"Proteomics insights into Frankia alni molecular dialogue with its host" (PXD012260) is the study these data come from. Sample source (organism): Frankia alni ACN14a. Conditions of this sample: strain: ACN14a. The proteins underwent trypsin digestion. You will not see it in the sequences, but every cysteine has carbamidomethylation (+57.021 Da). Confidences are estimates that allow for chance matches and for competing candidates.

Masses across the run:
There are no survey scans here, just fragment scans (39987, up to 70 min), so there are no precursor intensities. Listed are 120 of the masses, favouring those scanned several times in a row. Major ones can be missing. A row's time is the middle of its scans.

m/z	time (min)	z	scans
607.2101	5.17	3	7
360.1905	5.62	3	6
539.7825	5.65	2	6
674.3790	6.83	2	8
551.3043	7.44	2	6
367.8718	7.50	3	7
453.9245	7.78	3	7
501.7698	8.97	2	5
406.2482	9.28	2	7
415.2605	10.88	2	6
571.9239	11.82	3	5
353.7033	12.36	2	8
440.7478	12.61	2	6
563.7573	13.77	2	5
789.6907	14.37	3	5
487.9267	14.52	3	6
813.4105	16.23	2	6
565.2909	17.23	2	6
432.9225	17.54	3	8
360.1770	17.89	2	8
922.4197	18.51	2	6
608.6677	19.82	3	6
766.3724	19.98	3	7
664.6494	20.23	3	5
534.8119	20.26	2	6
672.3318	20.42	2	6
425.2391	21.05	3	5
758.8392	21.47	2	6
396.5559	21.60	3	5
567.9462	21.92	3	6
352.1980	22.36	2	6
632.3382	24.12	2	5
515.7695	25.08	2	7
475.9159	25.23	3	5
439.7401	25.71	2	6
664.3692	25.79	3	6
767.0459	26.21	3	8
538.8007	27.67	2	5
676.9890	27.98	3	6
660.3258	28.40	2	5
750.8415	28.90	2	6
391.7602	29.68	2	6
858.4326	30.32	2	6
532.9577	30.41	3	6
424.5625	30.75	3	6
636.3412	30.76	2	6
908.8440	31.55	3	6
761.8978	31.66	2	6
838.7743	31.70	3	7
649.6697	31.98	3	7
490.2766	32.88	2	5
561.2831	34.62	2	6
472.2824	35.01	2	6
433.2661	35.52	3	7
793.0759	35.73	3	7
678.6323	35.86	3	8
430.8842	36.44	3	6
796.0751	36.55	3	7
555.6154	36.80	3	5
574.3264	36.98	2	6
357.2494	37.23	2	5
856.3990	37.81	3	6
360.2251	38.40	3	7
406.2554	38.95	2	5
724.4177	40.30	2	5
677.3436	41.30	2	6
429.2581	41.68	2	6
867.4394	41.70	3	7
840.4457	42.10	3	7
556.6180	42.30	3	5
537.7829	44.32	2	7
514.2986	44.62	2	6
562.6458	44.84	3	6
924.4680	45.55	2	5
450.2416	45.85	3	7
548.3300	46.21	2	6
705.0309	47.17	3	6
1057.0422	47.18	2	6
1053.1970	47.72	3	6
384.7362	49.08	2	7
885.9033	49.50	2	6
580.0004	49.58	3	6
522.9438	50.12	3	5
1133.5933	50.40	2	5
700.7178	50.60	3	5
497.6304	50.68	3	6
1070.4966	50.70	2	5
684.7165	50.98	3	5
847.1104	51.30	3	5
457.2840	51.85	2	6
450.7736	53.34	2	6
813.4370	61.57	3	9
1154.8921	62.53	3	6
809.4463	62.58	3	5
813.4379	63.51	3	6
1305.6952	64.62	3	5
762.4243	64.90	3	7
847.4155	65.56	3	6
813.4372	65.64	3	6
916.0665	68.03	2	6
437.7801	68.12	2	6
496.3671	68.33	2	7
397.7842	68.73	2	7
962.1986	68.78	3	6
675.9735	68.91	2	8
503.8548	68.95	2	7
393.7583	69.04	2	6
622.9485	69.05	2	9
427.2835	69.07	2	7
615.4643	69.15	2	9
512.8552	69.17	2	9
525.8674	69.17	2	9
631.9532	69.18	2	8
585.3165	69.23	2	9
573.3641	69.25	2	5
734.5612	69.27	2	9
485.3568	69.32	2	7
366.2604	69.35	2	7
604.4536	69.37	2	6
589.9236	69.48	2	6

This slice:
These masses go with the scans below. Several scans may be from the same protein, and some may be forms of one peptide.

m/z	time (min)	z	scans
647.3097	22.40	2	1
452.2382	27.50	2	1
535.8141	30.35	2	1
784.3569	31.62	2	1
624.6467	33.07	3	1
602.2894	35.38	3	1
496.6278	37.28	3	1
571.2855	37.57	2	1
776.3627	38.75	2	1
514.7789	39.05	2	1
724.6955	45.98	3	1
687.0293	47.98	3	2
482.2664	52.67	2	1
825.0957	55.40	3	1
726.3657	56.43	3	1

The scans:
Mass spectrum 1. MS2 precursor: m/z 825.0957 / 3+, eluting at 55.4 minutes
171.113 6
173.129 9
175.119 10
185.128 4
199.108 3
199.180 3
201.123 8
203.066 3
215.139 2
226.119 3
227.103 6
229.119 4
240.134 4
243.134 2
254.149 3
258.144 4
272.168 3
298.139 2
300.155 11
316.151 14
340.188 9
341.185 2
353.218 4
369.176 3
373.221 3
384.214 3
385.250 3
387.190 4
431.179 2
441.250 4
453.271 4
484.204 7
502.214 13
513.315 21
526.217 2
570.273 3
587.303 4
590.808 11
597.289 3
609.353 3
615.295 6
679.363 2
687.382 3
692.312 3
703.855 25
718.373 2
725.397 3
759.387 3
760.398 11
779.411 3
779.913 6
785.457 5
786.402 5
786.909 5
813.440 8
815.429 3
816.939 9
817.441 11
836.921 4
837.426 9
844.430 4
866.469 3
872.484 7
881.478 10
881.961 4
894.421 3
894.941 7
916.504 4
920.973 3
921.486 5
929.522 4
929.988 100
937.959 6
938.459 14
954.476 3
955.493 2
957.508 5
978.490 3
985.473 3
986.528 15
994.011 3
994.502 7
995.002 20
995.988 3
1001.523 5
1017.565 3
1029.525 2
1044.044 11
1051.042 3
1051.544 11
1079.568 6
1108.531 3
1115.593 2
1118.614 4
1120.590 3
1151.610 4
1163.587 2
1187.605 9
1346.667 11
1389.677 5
Plausible peptides:
* SDLADLPELLPEPSDRPDAGLPR, probable, 90%
From: Adenosylhomocysteinase (ahcY, Q0RR77)
Peak identities:
GL internal 171.11
y1+ 175.12
LA internal 185.13
PE-CO internal 199.11
DL-CO internal 201.12
b2+ 203.07
EL-CO internal 215.14
PE internal 227.10
DL internal 229.12
EL internal 243.13
y2+ 272.17
b3-H2O+ 298.14
DLA internal 300.16
b3+ 316.15
LPE internal 340.19
b4-H2O+ 369.18
b4+ 387.19
y8++ 441.25
LPEL internal 453.27
b5-H2O+ 484.20
b5+ 502.21
y5+ 513.32
PEPSD internal 526.22
a6+ 587.30
y11++ 590.81
b6-H2O+ 597.29
b6+ 615.30
PELLPE internal 679.36
y13++ 703.86
y7+ 725.40
y14++ 760.40
y15++ 816.94
y15++ 13C 817.44
y17-H2O++ 920.97
y17++ 929.99
b9+ 954.48
y18++ 986.53
y19++ 1044.04
y20++ 1079.57
y11-NH3+ 1163.59
y13-NH3+ 1389.68

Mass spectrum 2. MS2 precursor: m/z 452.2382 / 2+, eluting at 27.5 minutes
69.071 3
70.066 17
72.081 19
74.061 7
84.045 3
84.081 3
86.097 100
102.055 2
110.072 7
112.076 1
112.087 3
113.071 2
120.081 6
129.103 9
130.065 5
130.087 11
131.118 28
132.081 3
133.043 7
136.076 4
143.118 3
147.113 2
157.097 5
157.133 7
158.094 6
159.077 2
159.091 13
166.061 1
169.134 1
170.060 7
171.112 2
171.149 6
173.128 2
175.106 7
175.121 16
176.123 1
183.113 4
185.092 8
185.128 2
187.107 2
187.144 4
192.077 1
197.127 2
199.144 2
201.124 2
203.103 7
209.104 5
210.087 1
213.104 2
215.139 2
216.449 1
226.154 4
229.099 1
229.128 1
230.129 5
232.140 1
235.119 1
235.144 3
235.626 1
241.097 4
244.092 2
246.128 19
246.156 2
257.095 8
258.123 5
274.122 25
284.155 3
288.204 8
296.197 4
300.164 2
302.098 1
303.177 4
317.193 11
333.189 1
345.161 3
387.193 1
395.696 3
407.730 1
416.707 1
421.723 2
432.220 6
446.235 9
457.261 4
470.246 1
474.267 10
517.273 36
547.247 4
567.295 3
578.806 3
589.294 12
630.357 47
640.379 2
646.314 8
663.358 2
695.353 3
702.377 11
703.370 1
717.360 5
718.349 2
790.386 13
Plausible peptides:
* ICLAEAAR, secure, 99%
From: 3-hydroxyisobutyrate dehydrogenase (mmsB, Q0RCX7)
Peak identities:
imm(E-H2O) 84.05
imm(L/I) 86.10
imm(E) 102.06
imm(R-NH3) 112.09
imm(C(cam)) 133.04
LA-CO internal 157.13
y1-NH3+ 158.09
y1+ 175.12
y1+ 13C 176.12
LA internal 185.13
y2-NH3+ 229.13
a2+ 246.13
y2+ 246.16
b2+ 274.12
y3-NH3+ 300.16
y3+ 317.19
CLA internal 345.16
y7++ 395.70
y4+ 446.24
y5+ 517.27
y6+ 630.36
y7+ 790.39
Probably co-isolated: WAVDEGAR (2+), giving b2+ 258.12, y3+ 303.18, y4+ 432.22, y5+ 547.25, y6+ 646.31

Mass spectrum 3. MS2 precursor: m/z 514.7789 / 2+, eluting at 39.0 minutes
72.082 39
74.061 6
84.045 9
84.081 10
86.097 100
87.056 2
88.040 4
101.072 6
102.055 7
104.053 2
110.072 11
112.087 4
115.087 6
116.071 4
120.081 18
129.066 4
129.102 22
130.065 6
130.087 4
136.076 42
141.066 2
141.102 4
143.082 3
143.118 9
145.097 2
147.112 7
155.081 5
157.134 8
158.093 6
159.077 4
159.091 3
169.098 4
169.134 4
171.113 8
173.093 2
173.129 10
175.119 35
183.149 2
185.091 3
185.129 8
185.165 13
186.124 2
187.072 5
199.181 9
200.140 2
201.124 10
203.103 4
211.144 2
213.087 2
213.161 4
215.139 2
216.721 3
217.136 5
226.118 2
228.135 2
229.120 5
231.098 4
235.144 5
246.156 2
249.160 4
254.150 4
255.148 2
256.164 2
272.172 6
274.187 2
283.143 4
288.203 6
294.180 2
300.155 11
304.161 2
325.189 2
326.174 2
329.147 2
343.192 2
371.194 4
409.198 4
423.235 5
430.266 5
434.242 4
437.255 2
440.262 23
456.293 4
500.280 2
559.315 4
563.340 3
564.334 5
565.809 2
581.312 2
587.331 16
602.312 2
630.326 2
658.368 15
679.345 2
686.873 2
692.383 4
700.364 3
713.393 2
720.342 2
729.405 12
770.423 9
Plausible peptides:
* ADLAAFPPAR, secure, 99%
From: HTH tetR-type domain-containing protein (FRAAL2793, Q0RM15)
Peak identities:
imm(L/I) 86.10
imm(D) 88.04
imm(R-NH3) 112.09
imm(F) 120.08
y1-NH3+ 158.09
a2+ 159.08
y1+ 175.12
b2+ 187.07
y2+ 246.16
LAA internal 256.16
b3+ 300.16
b4+ 371.19
y4-NH3+ 423.24
y4+ 440.26
y5+ 587.33
y6+ 658.37
y7+ 729.41

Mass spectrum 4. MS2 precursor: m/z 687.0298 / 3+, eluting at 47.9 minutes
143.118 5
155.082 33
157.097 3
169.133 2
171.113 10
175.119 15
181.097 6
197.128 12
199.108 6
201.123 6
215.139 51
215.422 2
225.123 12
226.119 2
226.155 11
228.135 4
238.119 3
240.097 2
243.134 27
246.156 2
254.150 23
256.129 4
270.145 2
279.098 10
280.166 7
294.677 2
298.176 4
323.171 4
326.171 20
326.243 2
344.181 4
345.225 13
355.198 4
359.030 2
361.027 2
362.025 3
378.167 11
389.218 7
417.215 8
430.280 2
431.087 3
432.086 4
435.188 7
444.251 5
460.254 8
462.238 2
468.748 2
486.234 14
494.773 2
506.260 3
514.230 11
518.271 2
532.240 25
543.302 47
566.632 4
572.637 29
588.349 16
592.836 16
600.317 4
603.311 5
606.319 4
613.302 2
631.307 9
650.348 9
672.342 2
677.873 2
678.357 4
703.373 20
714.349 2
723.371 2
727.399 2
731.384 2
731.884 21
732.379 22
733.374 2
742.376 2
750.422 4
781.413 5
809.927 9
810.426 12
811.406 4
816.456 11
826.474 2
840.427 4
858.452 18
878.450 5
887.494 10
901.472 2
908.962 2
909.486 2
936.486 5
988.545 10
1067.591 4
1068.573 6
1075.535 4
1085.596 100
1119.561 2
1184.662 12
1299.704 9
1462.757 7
Plausible peptides:
* ELTPGVYDVPTAIDKDVAR, secure, 99%
From: Adenosylhomocysteinase (ahcY, Q0RR77)
Peak identities:
VA-CO internal 143.12
PG internal 155.08
GV internal 157.10
VP-CO internal 169.13
VA internal 171.11
y1+ 175.12
TP-H2O internal 181.10
VP internal 197.13
TP internal 199.11
a2+ 215.14
b2-H2O+ 225.12
TPG-H2O internal 238.12
b2+ 243.13
y2+ 246.16
PGV internal 254.15
TPG internal 256.13
PTA internal 270.15
YD internal 279.10
VPT-H2O internal 280.17
y5++ 294.68
VPT internal 298.18
b3-H2O+ 326.17
b3+ 344.18
y3+ 345.23
TPGV internal 355.20
VYD internal 378.17
PGVY internal 417.22
GVYD internal 435.19
y8++ 444.25
y4+ 460.25
y9++ 494.77
PGVYD internal 532.24
y10++ 543.30
y16+++ 572.64
y5+ 588.35
y11++ 592.84
y17+++ 606.32
PGVYDV internal 631.31
y12++ 650.35
y6+ 703.37
y13-NH3++ 723.37
y13++ 731.88
y13++ 13C 732.38
b7-H2O+ 742.38
y14++ 781.41
y15++ 809.93
y15++ 13C 810.43
y7+ 816.46
y16++ 858.45
y8+ 887.49
y9+ 988.55
y10-H2O+ 1067.59
y10-NH3+ 1068.57
y10+ 1085.60
y11+ 1184.66
y13+ 1462.76

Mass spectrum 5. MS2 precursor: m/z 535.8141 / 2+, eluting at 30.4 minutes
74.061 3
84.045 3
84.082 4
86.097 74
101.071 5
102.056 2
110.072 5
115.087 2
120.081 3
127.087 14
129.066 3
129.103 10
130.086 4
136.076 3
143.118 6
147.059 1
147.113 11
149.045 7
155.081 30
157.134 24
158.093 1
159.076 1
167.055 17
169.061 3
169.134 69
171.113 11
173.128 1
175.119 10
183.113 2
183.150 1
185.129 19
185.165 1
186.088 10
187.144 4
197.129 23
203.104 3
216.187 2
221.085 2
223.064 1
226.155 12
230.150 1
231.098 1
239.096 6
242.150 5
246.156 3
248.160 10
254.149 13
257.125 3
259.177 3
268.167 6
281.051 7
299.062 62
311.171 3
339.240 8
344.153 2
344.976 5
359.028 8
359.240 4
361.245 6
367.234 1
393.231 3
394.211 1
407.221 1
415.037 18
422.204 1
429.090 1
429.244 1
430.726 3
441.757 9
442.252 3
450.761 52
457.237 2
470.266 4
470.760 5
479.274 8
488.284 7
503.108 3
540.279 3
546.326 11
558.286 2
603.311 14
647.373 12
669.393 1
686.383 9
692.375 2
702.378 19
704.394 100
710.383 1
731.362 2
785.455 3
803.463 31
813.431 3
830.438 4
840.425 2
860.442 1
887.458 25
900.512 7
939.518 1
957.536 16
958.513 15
Plausible peptides:
* IGPVGTGQLTK, secure, 99%
From: 3-hydroxyisobutyrate dehydrogenase (mmsB, Q0RCX7)
Peak identities:
imm(T) 74.06
imm(Q-NH3) 84.05
imm(K-NH3) 84.08
imm(L/I) 86.10
imm(Q) 101.07
GP-CO internal 127.09
y1-H2O+ 129.10
y1-NH3+ 130.09
a2+ 143.12
y1+ 147.11
GP internal 155.08
GQ-CO internal 158.09
GT internal 159.08
PV-CO internal 169.13
b2+ 171.11
GQ internal 186.09
PV internal 197.13
y2-H2O+ 230.15
QL internal 242.15
y2+ 248.16
GPV internal 254.15
b3+ 268.17
GPVG internal 311.17
a4+ 339.24
y3+ 361.25
b4+ 367.23
y8-H2O++ 393.23
y9-H2O++ 441.76
y9-NH3++ 442.25
y9++ 450.76
y10-H2O++ 470.27
y10-NH3++ 470.76
y10++ 479.27
PVGTGQ internal 540.28
y5+ 546.33
y6+ 647.37
y7-H2O+ 686.38
b8-H2O+ 692.38
y7+ 704.39
b8+ 710.38
y8-H2O+ 785.46
y8+ 803.46
y9+ 900.51
y10-H2O+ 939.52
y10+ 957.54

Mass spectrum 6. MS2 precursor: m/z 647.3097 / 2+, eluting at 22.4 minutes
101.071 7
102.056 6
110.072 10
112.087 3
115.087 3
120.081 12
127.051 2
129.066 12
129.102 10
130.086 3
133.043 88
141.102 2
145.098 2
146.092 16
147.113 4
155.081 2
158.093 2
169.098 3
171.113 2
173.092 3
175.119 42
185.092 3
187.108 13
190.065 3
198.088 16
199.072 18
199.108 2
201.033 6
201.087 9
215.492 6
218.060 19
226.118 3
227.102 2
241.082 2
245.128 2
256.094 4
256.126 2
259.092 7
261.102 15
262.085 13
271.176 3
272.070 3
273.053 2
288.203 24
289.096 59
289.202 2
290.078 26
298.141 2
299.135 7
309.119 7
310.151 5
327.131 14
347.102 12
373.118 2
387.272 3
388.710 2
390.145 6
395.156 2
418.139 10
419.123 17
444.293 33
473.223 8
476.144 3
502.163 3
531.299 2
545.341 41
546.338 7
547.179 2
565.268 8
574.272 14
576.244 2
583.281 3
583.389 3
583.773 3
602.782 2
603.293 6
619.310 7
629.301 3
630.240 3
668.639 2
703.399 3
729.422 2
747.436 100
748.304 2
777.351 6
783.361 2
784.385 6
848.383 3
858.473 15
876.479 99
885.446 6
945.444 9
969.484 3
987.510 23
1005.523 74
Plausible peptides:
* AGCEETTTGVIR, secure, 99%
From: Adenosylhomocysteinase (ahcY, Q0RR77)
Peak identities:
a2+ 101.07
imm(E) 102.06
imm(R-NH3) 112.09
b2+ 129.07
imm(C(cam)) 133.04
y1-NH3+ 158.09
y1+ 175.12
GC-CO internal 190.07
GC internal 218.06
EE-H2O internal 241.08
EE internal 259.09
a3+ 261.10
CE-CO internal 262.09
y2-NH3+ 271.18
CE-H2O internal 272.07
y2+ 288.20
b3+ 289.10
CE internal 290.08
GCE internal 347.10
y3+ 387.27
a4+ 390.15
b4+ 418.14
CEE internal 419.12
y4+ 444.29
GCEE internal 476.14
y5+ 545.34
b5+ 547.18
y10-H2O++ 574.27
y10++ 583.28
y11-H2O++ 602.78
y7-H2O+ 729.42
y7+ 747.44
y8-H2O+ 858.47
y8+ 876.48
y9-H2O+ 987.51
y9+ 1005.52

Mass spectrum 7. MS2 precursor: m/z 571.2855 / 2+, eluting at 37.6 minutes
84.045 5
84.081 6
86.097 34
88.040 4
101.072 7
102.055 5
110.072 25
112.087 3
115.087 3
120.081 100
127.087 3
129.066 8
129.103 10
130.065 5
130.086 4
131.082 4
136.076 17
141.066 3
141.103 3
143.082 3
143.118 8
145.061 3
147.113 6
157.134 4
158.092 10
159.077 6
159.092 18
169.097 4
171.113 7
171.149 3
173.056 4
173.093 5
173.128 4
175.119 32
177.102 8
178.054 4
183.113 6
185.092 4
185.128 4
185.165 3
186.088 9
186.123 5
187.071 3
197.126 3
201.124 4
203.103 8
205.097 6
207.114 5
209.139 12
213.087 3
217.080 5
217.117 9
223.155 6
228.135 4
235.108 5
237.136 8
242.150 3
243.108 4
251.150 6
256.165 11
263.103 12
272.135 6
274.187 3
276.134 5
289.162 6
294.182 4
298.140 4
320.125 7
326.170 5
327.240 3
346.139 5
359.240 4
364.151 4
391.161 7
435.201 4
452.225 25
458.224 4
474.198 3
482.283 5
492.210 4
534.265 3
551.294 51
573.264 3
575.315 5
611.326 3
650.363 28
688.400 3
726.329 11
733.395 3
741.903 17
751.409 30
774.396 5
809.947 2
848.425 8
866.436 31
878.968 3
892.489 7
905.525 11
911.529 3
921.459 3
Plausible peptides:
* AGFDTVVYNR, secure, 99%
From: 3-hydroxyisobutyrate dehydrogenase (mmsB, Q0RCX7)
Peak identities:
imm(D) 88.04
a2+ 101.07
imm(R-NH3) 112.09
imm(F) 120.08
b2+ 129.07
imm(Y) 136.08
y1-NH3+ 158.09
TV-CO internal 173.13
y1+ 175.12
GF-CO internal 177.10
TV-H2O internal 183.11
TV internal 201.12
GF internal 205.10
DT internal 217.08
FD-CO internal 235.11
FD internal 263.10
y2-NH3+ 272.14
b3+ 276.13
y2+ 289.16
GFD internal 320.13
FDT-H2O internal 346.14
FDT internal 364.15
b4+ 391.16
y3-NH3+ 435.20
y3+ 452.23
b5-H2O+ 474.20
b5+ 492.21
y4-NH3+ 534.27
y4+ 551.29
b6-H2O+ 573.26
y5+ 650.36
y6-H2O+ 733.40
y6+ 751.41
y7-H2O+ 848.43
y7+ 866.44

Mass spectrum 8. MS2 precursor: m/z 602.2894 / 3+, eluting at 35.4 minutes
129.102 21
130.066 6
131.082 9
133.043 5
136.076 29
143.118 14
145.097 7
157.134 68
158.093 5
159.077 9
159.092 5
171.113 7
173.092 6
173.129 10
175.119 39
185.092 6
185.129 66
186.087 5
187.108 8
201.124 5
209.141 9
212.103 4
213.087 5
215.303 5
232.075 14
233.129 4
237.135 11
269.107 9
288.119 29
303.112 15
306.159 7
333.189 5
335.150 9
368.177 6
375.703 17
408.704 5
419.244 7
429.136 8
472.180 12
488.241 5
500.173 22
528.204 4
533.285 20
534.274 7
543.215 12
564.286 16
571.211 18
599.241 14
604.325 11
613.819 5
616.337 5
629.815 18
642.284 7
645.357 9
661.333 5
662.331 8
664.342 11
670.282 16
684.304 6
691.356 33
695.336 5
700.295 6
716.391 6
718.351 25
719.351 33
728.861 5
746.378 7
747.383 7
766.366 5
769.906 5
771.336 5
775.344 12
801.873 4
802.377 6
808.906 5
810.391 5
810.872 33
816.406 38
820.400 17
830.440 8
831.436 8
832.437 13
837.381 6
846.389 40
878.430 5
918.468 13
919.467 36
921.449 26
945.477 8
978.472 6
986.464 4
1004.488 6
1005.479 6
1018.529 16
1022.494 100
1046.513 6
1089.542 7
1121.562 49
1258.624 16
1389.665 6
Plausible peptides:
* IAACMHVTTESANLMR, secure, 99%
From: Adenosylhomocysteinase (ahcY, Q0RR77)
Peak identities:
imm(C(cam)) 133.04
a2+ 157.13
y1-NH3+ 158.09
VT-CO internal 173.13
y1+ 175.12
b2+ 185.13
AN internal 186.09
VT internal 201.12
HV-CO internal 209.14
AC internal 232.08
HV internal 237.14
MH internal 269.11
ESA internal 288.12
AAC internal 303.11
y2+ 306.16
MHV internal 368.18
y3+ 419.24
CMH internal 429.14
ACMH internal 500.17
CMHV internal 528.20
y4+ 533.29
y5+ 604.33
y11++ 629.82
y6+ 691.36
y12++ 695.34
y13++ 775.34
y14++ 810.87
y7+ 820.40
y15-H2O++ 837.38
y15++ 846.39
y8+ 921.45
y9-H2O+ 1004.49
y9+ 1022.49
y10+ 1121.56
y11+ 1258.62
y12+ 1389.67
Probably co-isolated: SATDNAEDLIR (2+), giving b2+ 159.08, y5+ 645.36, y6+ 716.39, y7+ 830.44, y9+ 1046.51

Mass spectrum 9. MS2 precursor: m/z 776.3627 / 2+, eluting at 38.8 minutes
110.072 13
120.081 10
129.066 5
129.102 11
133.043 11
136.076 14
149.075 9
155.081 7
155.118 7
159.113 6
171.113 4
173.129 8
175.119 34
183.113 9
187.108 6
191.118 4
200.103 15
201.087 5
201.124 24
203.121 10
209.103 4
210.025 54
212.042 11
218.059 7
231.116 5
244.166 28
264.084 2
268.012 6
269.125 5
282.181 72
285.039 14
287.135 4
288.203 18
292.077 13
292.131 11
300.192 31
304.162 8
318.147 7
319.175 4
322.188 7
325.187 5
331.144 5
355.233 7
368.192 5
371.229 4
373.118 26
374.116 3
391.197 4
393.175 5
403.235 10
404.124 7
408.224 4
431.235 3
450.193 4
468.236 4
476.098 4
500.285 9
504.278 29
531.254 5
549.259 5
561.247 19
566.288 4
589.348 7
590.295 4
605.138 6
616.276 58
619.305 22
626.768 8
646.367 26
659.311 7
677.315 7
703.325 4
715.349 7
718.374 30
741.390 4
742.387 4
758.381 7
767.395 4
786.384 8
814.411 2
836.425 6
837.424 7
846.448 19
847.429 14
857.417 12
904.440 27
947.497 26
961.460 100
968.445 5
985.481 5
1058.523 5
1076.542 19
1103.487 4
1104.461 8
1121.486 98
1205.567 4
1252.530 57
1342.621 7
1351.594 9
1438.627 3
Plausible peptides:
* LSVMCGGEVDTVER, secure, 99%
From: 3-hydroxyisobutyrate dehydrogenase (mmsB, Q0RCX7)
Peak identities:
imm(C(cam)) 133.04
SV-CO internal 159.11
a2+ 173.13
y1+ 175.12
b2-H2O+ 183.11
SV internal 187.11
b2+ 201.12
VM-CO internal 203.12
CG internal 218.06
VM internal 231.12
MC-CO internal 264.08
b3-H2O+ 282.18
y2-NH3+ 287.14
MC internal 292.08
b3+ 300.19
y2+ 304.16
SVM internal 318.15
y3+ 403.24
CGGE internal 404.12
b4+ 431.24
y4+ 504.28
y10++ 561.25
y5+ 619.31
y11++ 626.77
y6+ 718.37
y8+ 904.44
y9+ 961.46
y10-H2O+ 1103.49
y10-NH3+ 1104.46
y10+ 1121.49
y11+ 1252.53
y12+ 1351.59
y13+ 1438.63

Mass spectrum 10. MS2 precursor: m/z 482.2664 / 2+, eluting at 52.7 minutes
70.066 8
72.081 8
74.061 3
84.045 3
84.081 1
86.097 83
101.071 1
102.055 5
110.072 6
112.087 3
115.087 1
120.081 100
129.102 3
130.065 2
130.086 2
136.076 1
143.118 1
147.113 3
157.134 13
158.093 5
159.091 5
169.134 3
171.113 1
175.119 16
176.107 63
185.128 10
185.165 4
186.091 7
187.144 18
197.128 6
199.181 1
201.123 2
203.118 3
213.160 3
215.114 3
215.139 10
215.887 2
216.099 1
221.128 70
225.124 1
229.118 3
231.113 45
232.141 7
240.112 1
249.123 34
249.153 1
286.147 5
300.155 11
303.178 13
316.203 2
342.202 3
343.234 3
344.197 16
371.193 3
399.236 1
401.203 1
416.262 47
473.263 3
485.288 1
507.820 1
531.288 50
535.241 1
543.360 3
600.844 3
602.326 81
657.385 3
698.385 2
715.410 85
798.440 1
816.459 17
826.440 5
Plausible peptides:
* FTLADLAGR, secure, 99%
From: HTH tetR-type domain-containing protein (FRAAL2793, Q0RM15)
Peak identities:
imm(T) 74.06
imm(L/I) 86.10
imm(R-NH3) 112.09
imm(F) 120.08
LA-CO internal 157.13
y1-NH3+ 158.09
y1+ 175.12
LA internal 185.13
TL-CO internal 187.14
TL-H2O internal 197.13
DL-CO internal 201.12
y2-NH3+ 215.11
TL internal 215.14
a2+ 221.13
DL internal 229.12
b2-H2O+ 231.11
y2+ 232.14
b2+ 249.12
LAD internal 300.16
y3+ 303.18
b3-H2O+ 344.20
ADLA internal 371.19
y4-NH3+ 399.24
TLAD internal 401.20
y4+ 416.26
p-H2O++ 473.26
y5+ 531.29
y6+ 602.33
y7-NH3+ 698.39
y7+ 715.41
y8-H2O+ 798.44
y8+ 816.46

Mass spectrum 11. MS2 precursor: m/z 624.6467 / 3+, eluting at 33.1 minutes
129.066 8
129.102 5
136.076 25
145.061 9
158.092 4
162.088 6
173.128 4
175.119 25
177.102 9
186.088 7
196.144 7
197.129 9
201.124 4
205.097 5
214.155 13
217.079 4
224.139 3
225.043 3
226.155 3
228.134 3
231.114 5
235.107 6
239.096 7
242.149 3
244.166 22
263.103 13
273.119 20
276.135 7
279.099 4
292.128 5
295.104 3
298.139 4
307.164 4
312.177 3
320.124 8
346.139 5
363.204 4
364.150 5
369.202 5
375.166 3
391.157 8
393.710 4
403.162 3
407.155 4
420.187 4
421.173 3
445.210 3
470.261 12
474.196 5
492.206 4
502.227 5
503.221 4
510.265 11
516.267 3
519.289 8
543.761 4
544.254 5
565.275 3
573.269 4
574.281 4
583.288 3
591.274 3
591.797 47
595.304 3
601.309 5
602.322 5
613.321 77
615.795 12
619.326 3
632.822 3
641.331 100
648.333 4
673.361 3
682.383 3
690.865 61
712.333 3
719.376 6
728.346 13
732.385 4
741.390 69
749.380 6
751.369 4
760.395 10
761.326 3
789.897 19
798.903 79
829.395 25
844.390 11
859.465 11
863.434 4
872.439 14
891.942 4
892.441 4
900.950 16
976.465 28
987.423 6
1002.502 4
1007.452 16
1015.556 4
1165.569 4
Compared with scan 7, this peptide measures about 730.36 Da heavier. Recurring here: scan 7's b2+, b3+, b4+, b5+ and y1+.
Plausible peptides:
* AGFDTVVYNRTETTAAR, secure, 99%
From: 3-hydroxyisobutyrate dehydrogenase (mmsB, Q0RCX7)
Peak identities:
b2+ 129.07
imm(Y) 136.08
y1-NH3+ 158.09
TV-CO internal 173.13
y1+ 175.12
GF-CO internal 177.10
TV internal 201.12
GF internal 205.10
FD-CO internal 235.11
FD internal 263.10
b3+ 276.14
GFD internal 320.12
FDT-H2O internal 346.14
FDT internal 364.15
b4+ 391.16
GFDT internal 421.17
b5-H2O+ 474.20
b5+ 492.21
y9++ 510.27
y5+ 519.29
b6-H2O+ 573.27
y10-NH3++ 583.29
b6+ 591.27
y10++ 591.80
y11-NH3++ 632.82
y11++ 641.33
y6+ 648.33
y12++ 690.87
y13-H2O++ 732.39
y13++ 741.39
y7+ 749.38
y14-H2O++ 789.90
y14++ 798.90
y15-H2O++ 863.43
y15++ 872.44
y16-H2O++ 891.94
y16-NH3++ 892.44
y16++ 900.95
y9-NH3+ 1002.50
y10-NH3+ 1165.57

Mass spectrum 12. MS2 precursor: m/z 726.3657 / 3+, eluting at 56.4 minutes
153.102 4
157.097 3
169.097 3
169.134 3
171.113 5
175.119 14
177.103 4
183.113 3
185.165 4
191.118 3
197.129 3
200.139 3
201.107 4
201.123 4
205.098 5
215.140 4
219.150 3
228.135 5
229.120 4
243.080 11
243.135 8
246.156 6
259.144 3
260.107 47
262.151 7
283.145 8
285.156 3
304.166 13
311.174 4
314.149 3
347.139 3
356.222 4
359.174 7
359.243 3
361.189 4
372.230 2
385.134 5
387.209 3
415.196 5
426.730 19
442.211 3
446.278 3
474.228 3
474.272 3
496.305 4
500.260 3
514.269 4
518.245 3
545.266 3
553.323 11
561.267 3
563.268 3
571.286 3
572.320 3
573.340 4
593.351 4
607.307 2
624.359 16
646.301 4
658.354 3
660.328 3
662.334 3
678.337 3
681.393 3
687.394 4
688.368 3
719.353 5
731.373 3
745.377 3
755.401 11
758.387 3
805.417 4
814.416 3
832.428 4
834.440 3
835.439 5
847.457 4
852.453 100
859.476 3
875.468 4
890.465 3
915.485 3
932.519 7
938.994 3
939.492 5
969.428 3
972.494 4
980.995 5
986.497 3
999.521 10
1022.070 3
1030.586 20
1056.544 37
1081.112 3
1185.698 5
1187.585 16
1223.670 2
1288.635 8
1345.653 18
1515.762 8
Plausible peptides:
* MQVGFVGLGTMGFPMAGHLAR, secure, 99%
From: 3-hydroxyisobutyrate dehydrogenase (mmsB, Q0RCX7)
Peak identities:
VG internal 157.10
GL internal 171.11
y1+ 175.12
GF-CO internal 177.10
QV-CO internal 200.14
GF internal 205.10
QV internal 228.14
b2-NH3+ 243.08
y2+ 246.16
b2+ 260.11
QVG internal 285.16
VGF internal 304.17
GTMG internal 347.14
b3+ 359.17
y3+ 359.24
GFVG internal 361.19
y8++ 426.73
y4+ 496.31
y9++ 500.26
y5+ 553.32
b5+ 563.27
PMAGHL internal 607.31
y6+ 624.36
b6+ 662.33
b7+ 719.35
y7+ 755.40
y15++ 758.39
y8+ 852.45
b10-H2O+ 972.49
y9+ 999.52
y10+ 1056.54
y11+ 1187.59
y12+ 1288.64
y13+ 1345.65
y15+ 1515.76

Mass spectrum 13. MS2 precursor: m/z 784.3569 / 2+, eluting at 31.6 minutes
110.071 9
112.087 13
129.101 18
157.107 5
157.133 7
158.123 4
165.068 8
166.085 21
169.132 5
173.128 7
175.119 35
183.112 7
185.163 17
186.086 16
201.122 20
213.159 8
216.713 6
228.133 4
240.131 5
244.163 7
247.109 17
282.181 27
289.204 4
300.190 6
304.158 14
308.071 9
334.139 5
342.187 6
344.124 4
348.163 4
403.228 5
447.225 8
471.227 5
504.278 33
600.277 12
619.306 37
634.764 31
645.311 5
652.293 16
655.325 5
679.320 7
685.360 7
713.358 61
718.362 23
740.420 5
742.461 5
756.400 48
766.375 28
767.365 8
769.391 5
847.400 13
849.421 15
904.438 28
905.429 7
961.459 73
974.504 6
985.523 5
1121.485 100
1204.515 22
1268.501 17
Compared with scan 9, the neutral mass is about 15.99 Da heavier. Recurring here: that scan's y2+, y3+, y4+, y5+, y6+, y8+, y9+ and y10+. Shifted by that mass, divided by the ion's charge: that scan's b4+ to 447.23, y11+ to 1268.50, y11++ to 634.76.
Plausible peptides:
* LSVM[Oxidation]CGGEVDTVER, secure, 99%
From: 3-hydroxyisobutyrate dehydrogenase (mmsB, Q0RCX7)
Peak identities:
imm(R-NH3) 112.09
y1-H2O+ 157.11
a2+ 173.13
y1+ 175.12
b2-H2O+ 183.11
b2+ 201.12
VM[Oxidation] internal 247.11
b3-H2O+ 282.18
b3+ 300.19
y2+ 304.16
M[Oxidation]C internal 308.07
SVM[Oxidation] internal 334.14
y3+ 403.23
b4+ 447.23
y4+ 504.28
b6-CH4SO+ 600.28
y5+ 619.31
y11++ 634.76
y6+ 718.36
y7+ 847.40
y8+ 904.44
y9+ 961.46
y10+ 1121.49
y11-CH4SO+ 1204.52
y11+ 1268.50

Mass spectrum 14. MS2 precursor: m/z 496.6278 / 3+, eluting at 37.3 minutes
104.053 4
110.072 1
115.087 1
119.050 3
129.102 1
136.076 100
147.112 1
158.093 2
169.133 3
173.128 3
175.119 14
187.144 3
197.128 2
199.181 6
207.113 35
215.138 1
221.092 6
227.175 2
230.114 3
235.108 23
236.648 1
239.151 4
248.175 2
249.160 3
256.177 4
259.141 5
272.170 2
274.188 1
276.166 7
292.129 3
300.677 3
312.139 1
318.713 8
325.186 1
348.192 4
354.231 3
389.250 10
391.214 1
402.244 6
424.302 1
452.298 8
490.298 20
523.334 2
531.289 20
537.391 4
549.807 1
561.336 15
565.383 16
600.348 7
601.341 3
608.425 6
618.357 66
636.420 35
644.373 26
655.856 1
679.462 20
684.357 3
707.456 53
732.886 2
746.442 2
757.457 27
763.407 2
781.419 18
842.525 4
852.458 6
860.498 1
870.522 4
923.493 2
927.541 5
Plausible peptides:
* VRPVLAAYGATITR, secure, 99%
From: 3-hydroxyisobutyrate dehydrogenase (mmsB, Q0RCX7)
Peak identities:
imm(Y) 136.08
y1-NH3+ 158.09
PV-CO internal 169.13
y1+ 175.12
TI-CO internal 187.14
PV internal 197.13
AY-CO internal 207.11
TI internal 215.14
YG internal 221.09
GAT internal 230.11
AY internal 235.11
y4-H2O++ 236.65
b2-NH3+ 239.15
b2+ 256.18
y2-NH3+ 259.14
y5-H2O++ 272.17
b5-H2O++ 274.19
y2+ 276.17
AYG internal 292.13
y6-H2O++ 300.68
b6++ 318.71
b7++ 354.23
y3+ 389.25
y7++ 391.21
a4+ 424.30
b4+ 452.30
y4+ 490.30
a5+ 537.39
y5+ 561.34
b5+ 565.38
y6-H2O+ 600.35
a6+ 608.43
y6+ 618.36
b6+ 636.42
a7+ 679.46
b7+ 707.46
y7-H2O+ 763.41
y7+ 781.42
a8+ 842.53
y8+ 852.46
b8+ 870.52
y9+ 923.49
b9+ 927.54

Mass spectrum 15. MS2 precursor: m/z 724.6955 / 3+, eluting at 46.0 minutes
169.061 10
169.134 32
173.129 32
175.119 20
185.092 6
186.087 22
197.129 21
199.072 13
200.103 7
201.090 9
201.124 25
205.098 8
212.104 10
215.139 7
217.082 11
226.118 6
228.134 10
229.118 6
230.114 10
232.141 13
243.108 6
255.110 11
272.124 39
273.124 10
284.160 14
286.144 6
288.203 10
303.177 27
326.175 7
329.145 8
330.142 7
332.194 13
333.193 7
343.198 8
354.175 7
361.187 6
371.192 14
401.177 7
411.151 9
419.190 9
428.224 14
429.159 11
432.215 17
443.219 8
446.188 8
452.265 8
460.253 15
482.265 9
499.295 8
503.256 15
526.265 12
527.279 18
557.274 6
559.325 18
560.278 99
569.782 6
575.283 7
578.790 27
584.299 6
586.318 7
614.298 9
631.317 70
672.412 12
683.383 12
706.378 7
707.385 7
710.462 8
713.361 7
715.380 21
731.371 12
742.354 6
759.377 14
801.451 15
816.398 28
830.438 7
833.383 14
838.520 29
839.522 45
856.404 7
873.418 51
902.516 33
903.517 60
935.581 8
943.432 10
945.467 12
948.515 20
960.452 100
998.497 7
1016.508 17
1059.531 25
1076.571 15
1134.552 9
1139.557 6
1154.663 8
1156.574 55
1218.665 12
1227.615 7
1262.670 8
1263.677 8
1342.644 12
Plausible peptides:
* AAEVGVGFVDAPVSGGQAGAEAGR, secure, 99%
From: 3-hydroxyisobutyrate dehydrogenase (mmsB, Q0RCX7)
Peak identities:
PV-CO internal 169.13
y1+ 175.12
GQ internal 186.09
PV internal 197.13
QA internal 200.10
EV-CO internal 201.12
GF internal 205.10
EV internal 229.12
y2+ 232.14
GGQ internal 243.11
b3+ 272.12
PVS internal 284.16
y3+ 303.18
AGAE internal 329.15
SGGQ internal 330.14
a4+ 343.20
GVGF internal 361.19
b4+ 371.19
GFVD internal 419.19
y4+ 432.22
y5+ 503.26
PVSGGQ internal 526.27
b6+ 527.28
y6+ 560.28
y13-H2O++ 569.78
y13++ 578.79
b7+ 584.30
y14++ 614.30
y7+ 631.32
b8-H2O+ 713.36
b8+ 731.37
y8-NH3+ 742.35
y8+ 759.38
y9+ 816.40
b9+ 830.44
y10-NH3+ 856.40
y10+ 873.42
y11-NH3+ 943.43
b10+ 945.47
y11+ 960.45
b11-H2O+ 998.50
b11+ 1016.51
y12+ 1059.53
y13-NH3+ 1139.56
y13+ 1156.57
y14+ 1227.62
y15+ 1342.64

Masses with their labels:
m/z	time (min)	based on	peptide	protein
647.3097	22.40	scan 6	AGCEETTTGVIR	ahcY
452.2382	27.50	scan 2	ICLAEAAR	mmsB
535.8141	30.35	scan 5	IGPVGTGQLTK	mmsB
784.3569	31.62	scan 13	LSVM[Oxidation]CGGEVDTVER	mmsB
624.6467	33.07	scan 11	AGFDTVVYNRTETTAAR	mmsB
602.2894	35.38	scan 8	IAACMHVTTESANLMR	ahcY
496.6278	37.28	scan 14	VRPVLAAYGATITR	mmsB
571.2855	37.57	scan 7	AGFDTVVYNR	mmsB
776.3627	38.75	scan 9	LSVMCGGEVDTVER	mmsB
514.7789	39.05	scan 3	ADLAAFPPAR	HTH tetR-type domain-containing protein (Q0RM15)
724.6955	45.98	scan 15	AAEVGVGFVDAPVSGGQAGAEAGR	mmsB
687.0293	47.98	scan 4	ELTPGVYDVPTAIDKDVAR	ahcY
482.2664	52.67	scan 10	FTLADLAGR	HTH tetR-type domain-containing protein (Q0RM15)
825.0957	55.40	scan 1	SDLADLPELLPEPSDRPDAGLPR	ahcY
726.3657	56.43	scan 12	MQVGFVGLGTMGFPMAGHLAR	mmsB

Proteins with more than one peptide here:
- Scans 1, 4, 6 and 8: 4 peptides of Adenosylhomocysteinase (ahcY, Q0RR77). These scans cover residues 2-24, 68-83, 168-179 and 395-413 of its 441 residues.
- Scans 2, 5, 7, 9, 11, 12, 13, 14 and 15: 8 peptides of 3-hydroxyisobutyrate dehydrogenase (mmsB, Q0RCX7). These scans cover residues 1-38, 109-171 and 243-250 of its 313 residues.
- Scans 3 and 10: 2 peptides of HTH tetR-type domain-containing protein (FRAAL2793, Q0RM15). These scans cover residues 42-50 and 118-127 of its 211 residues.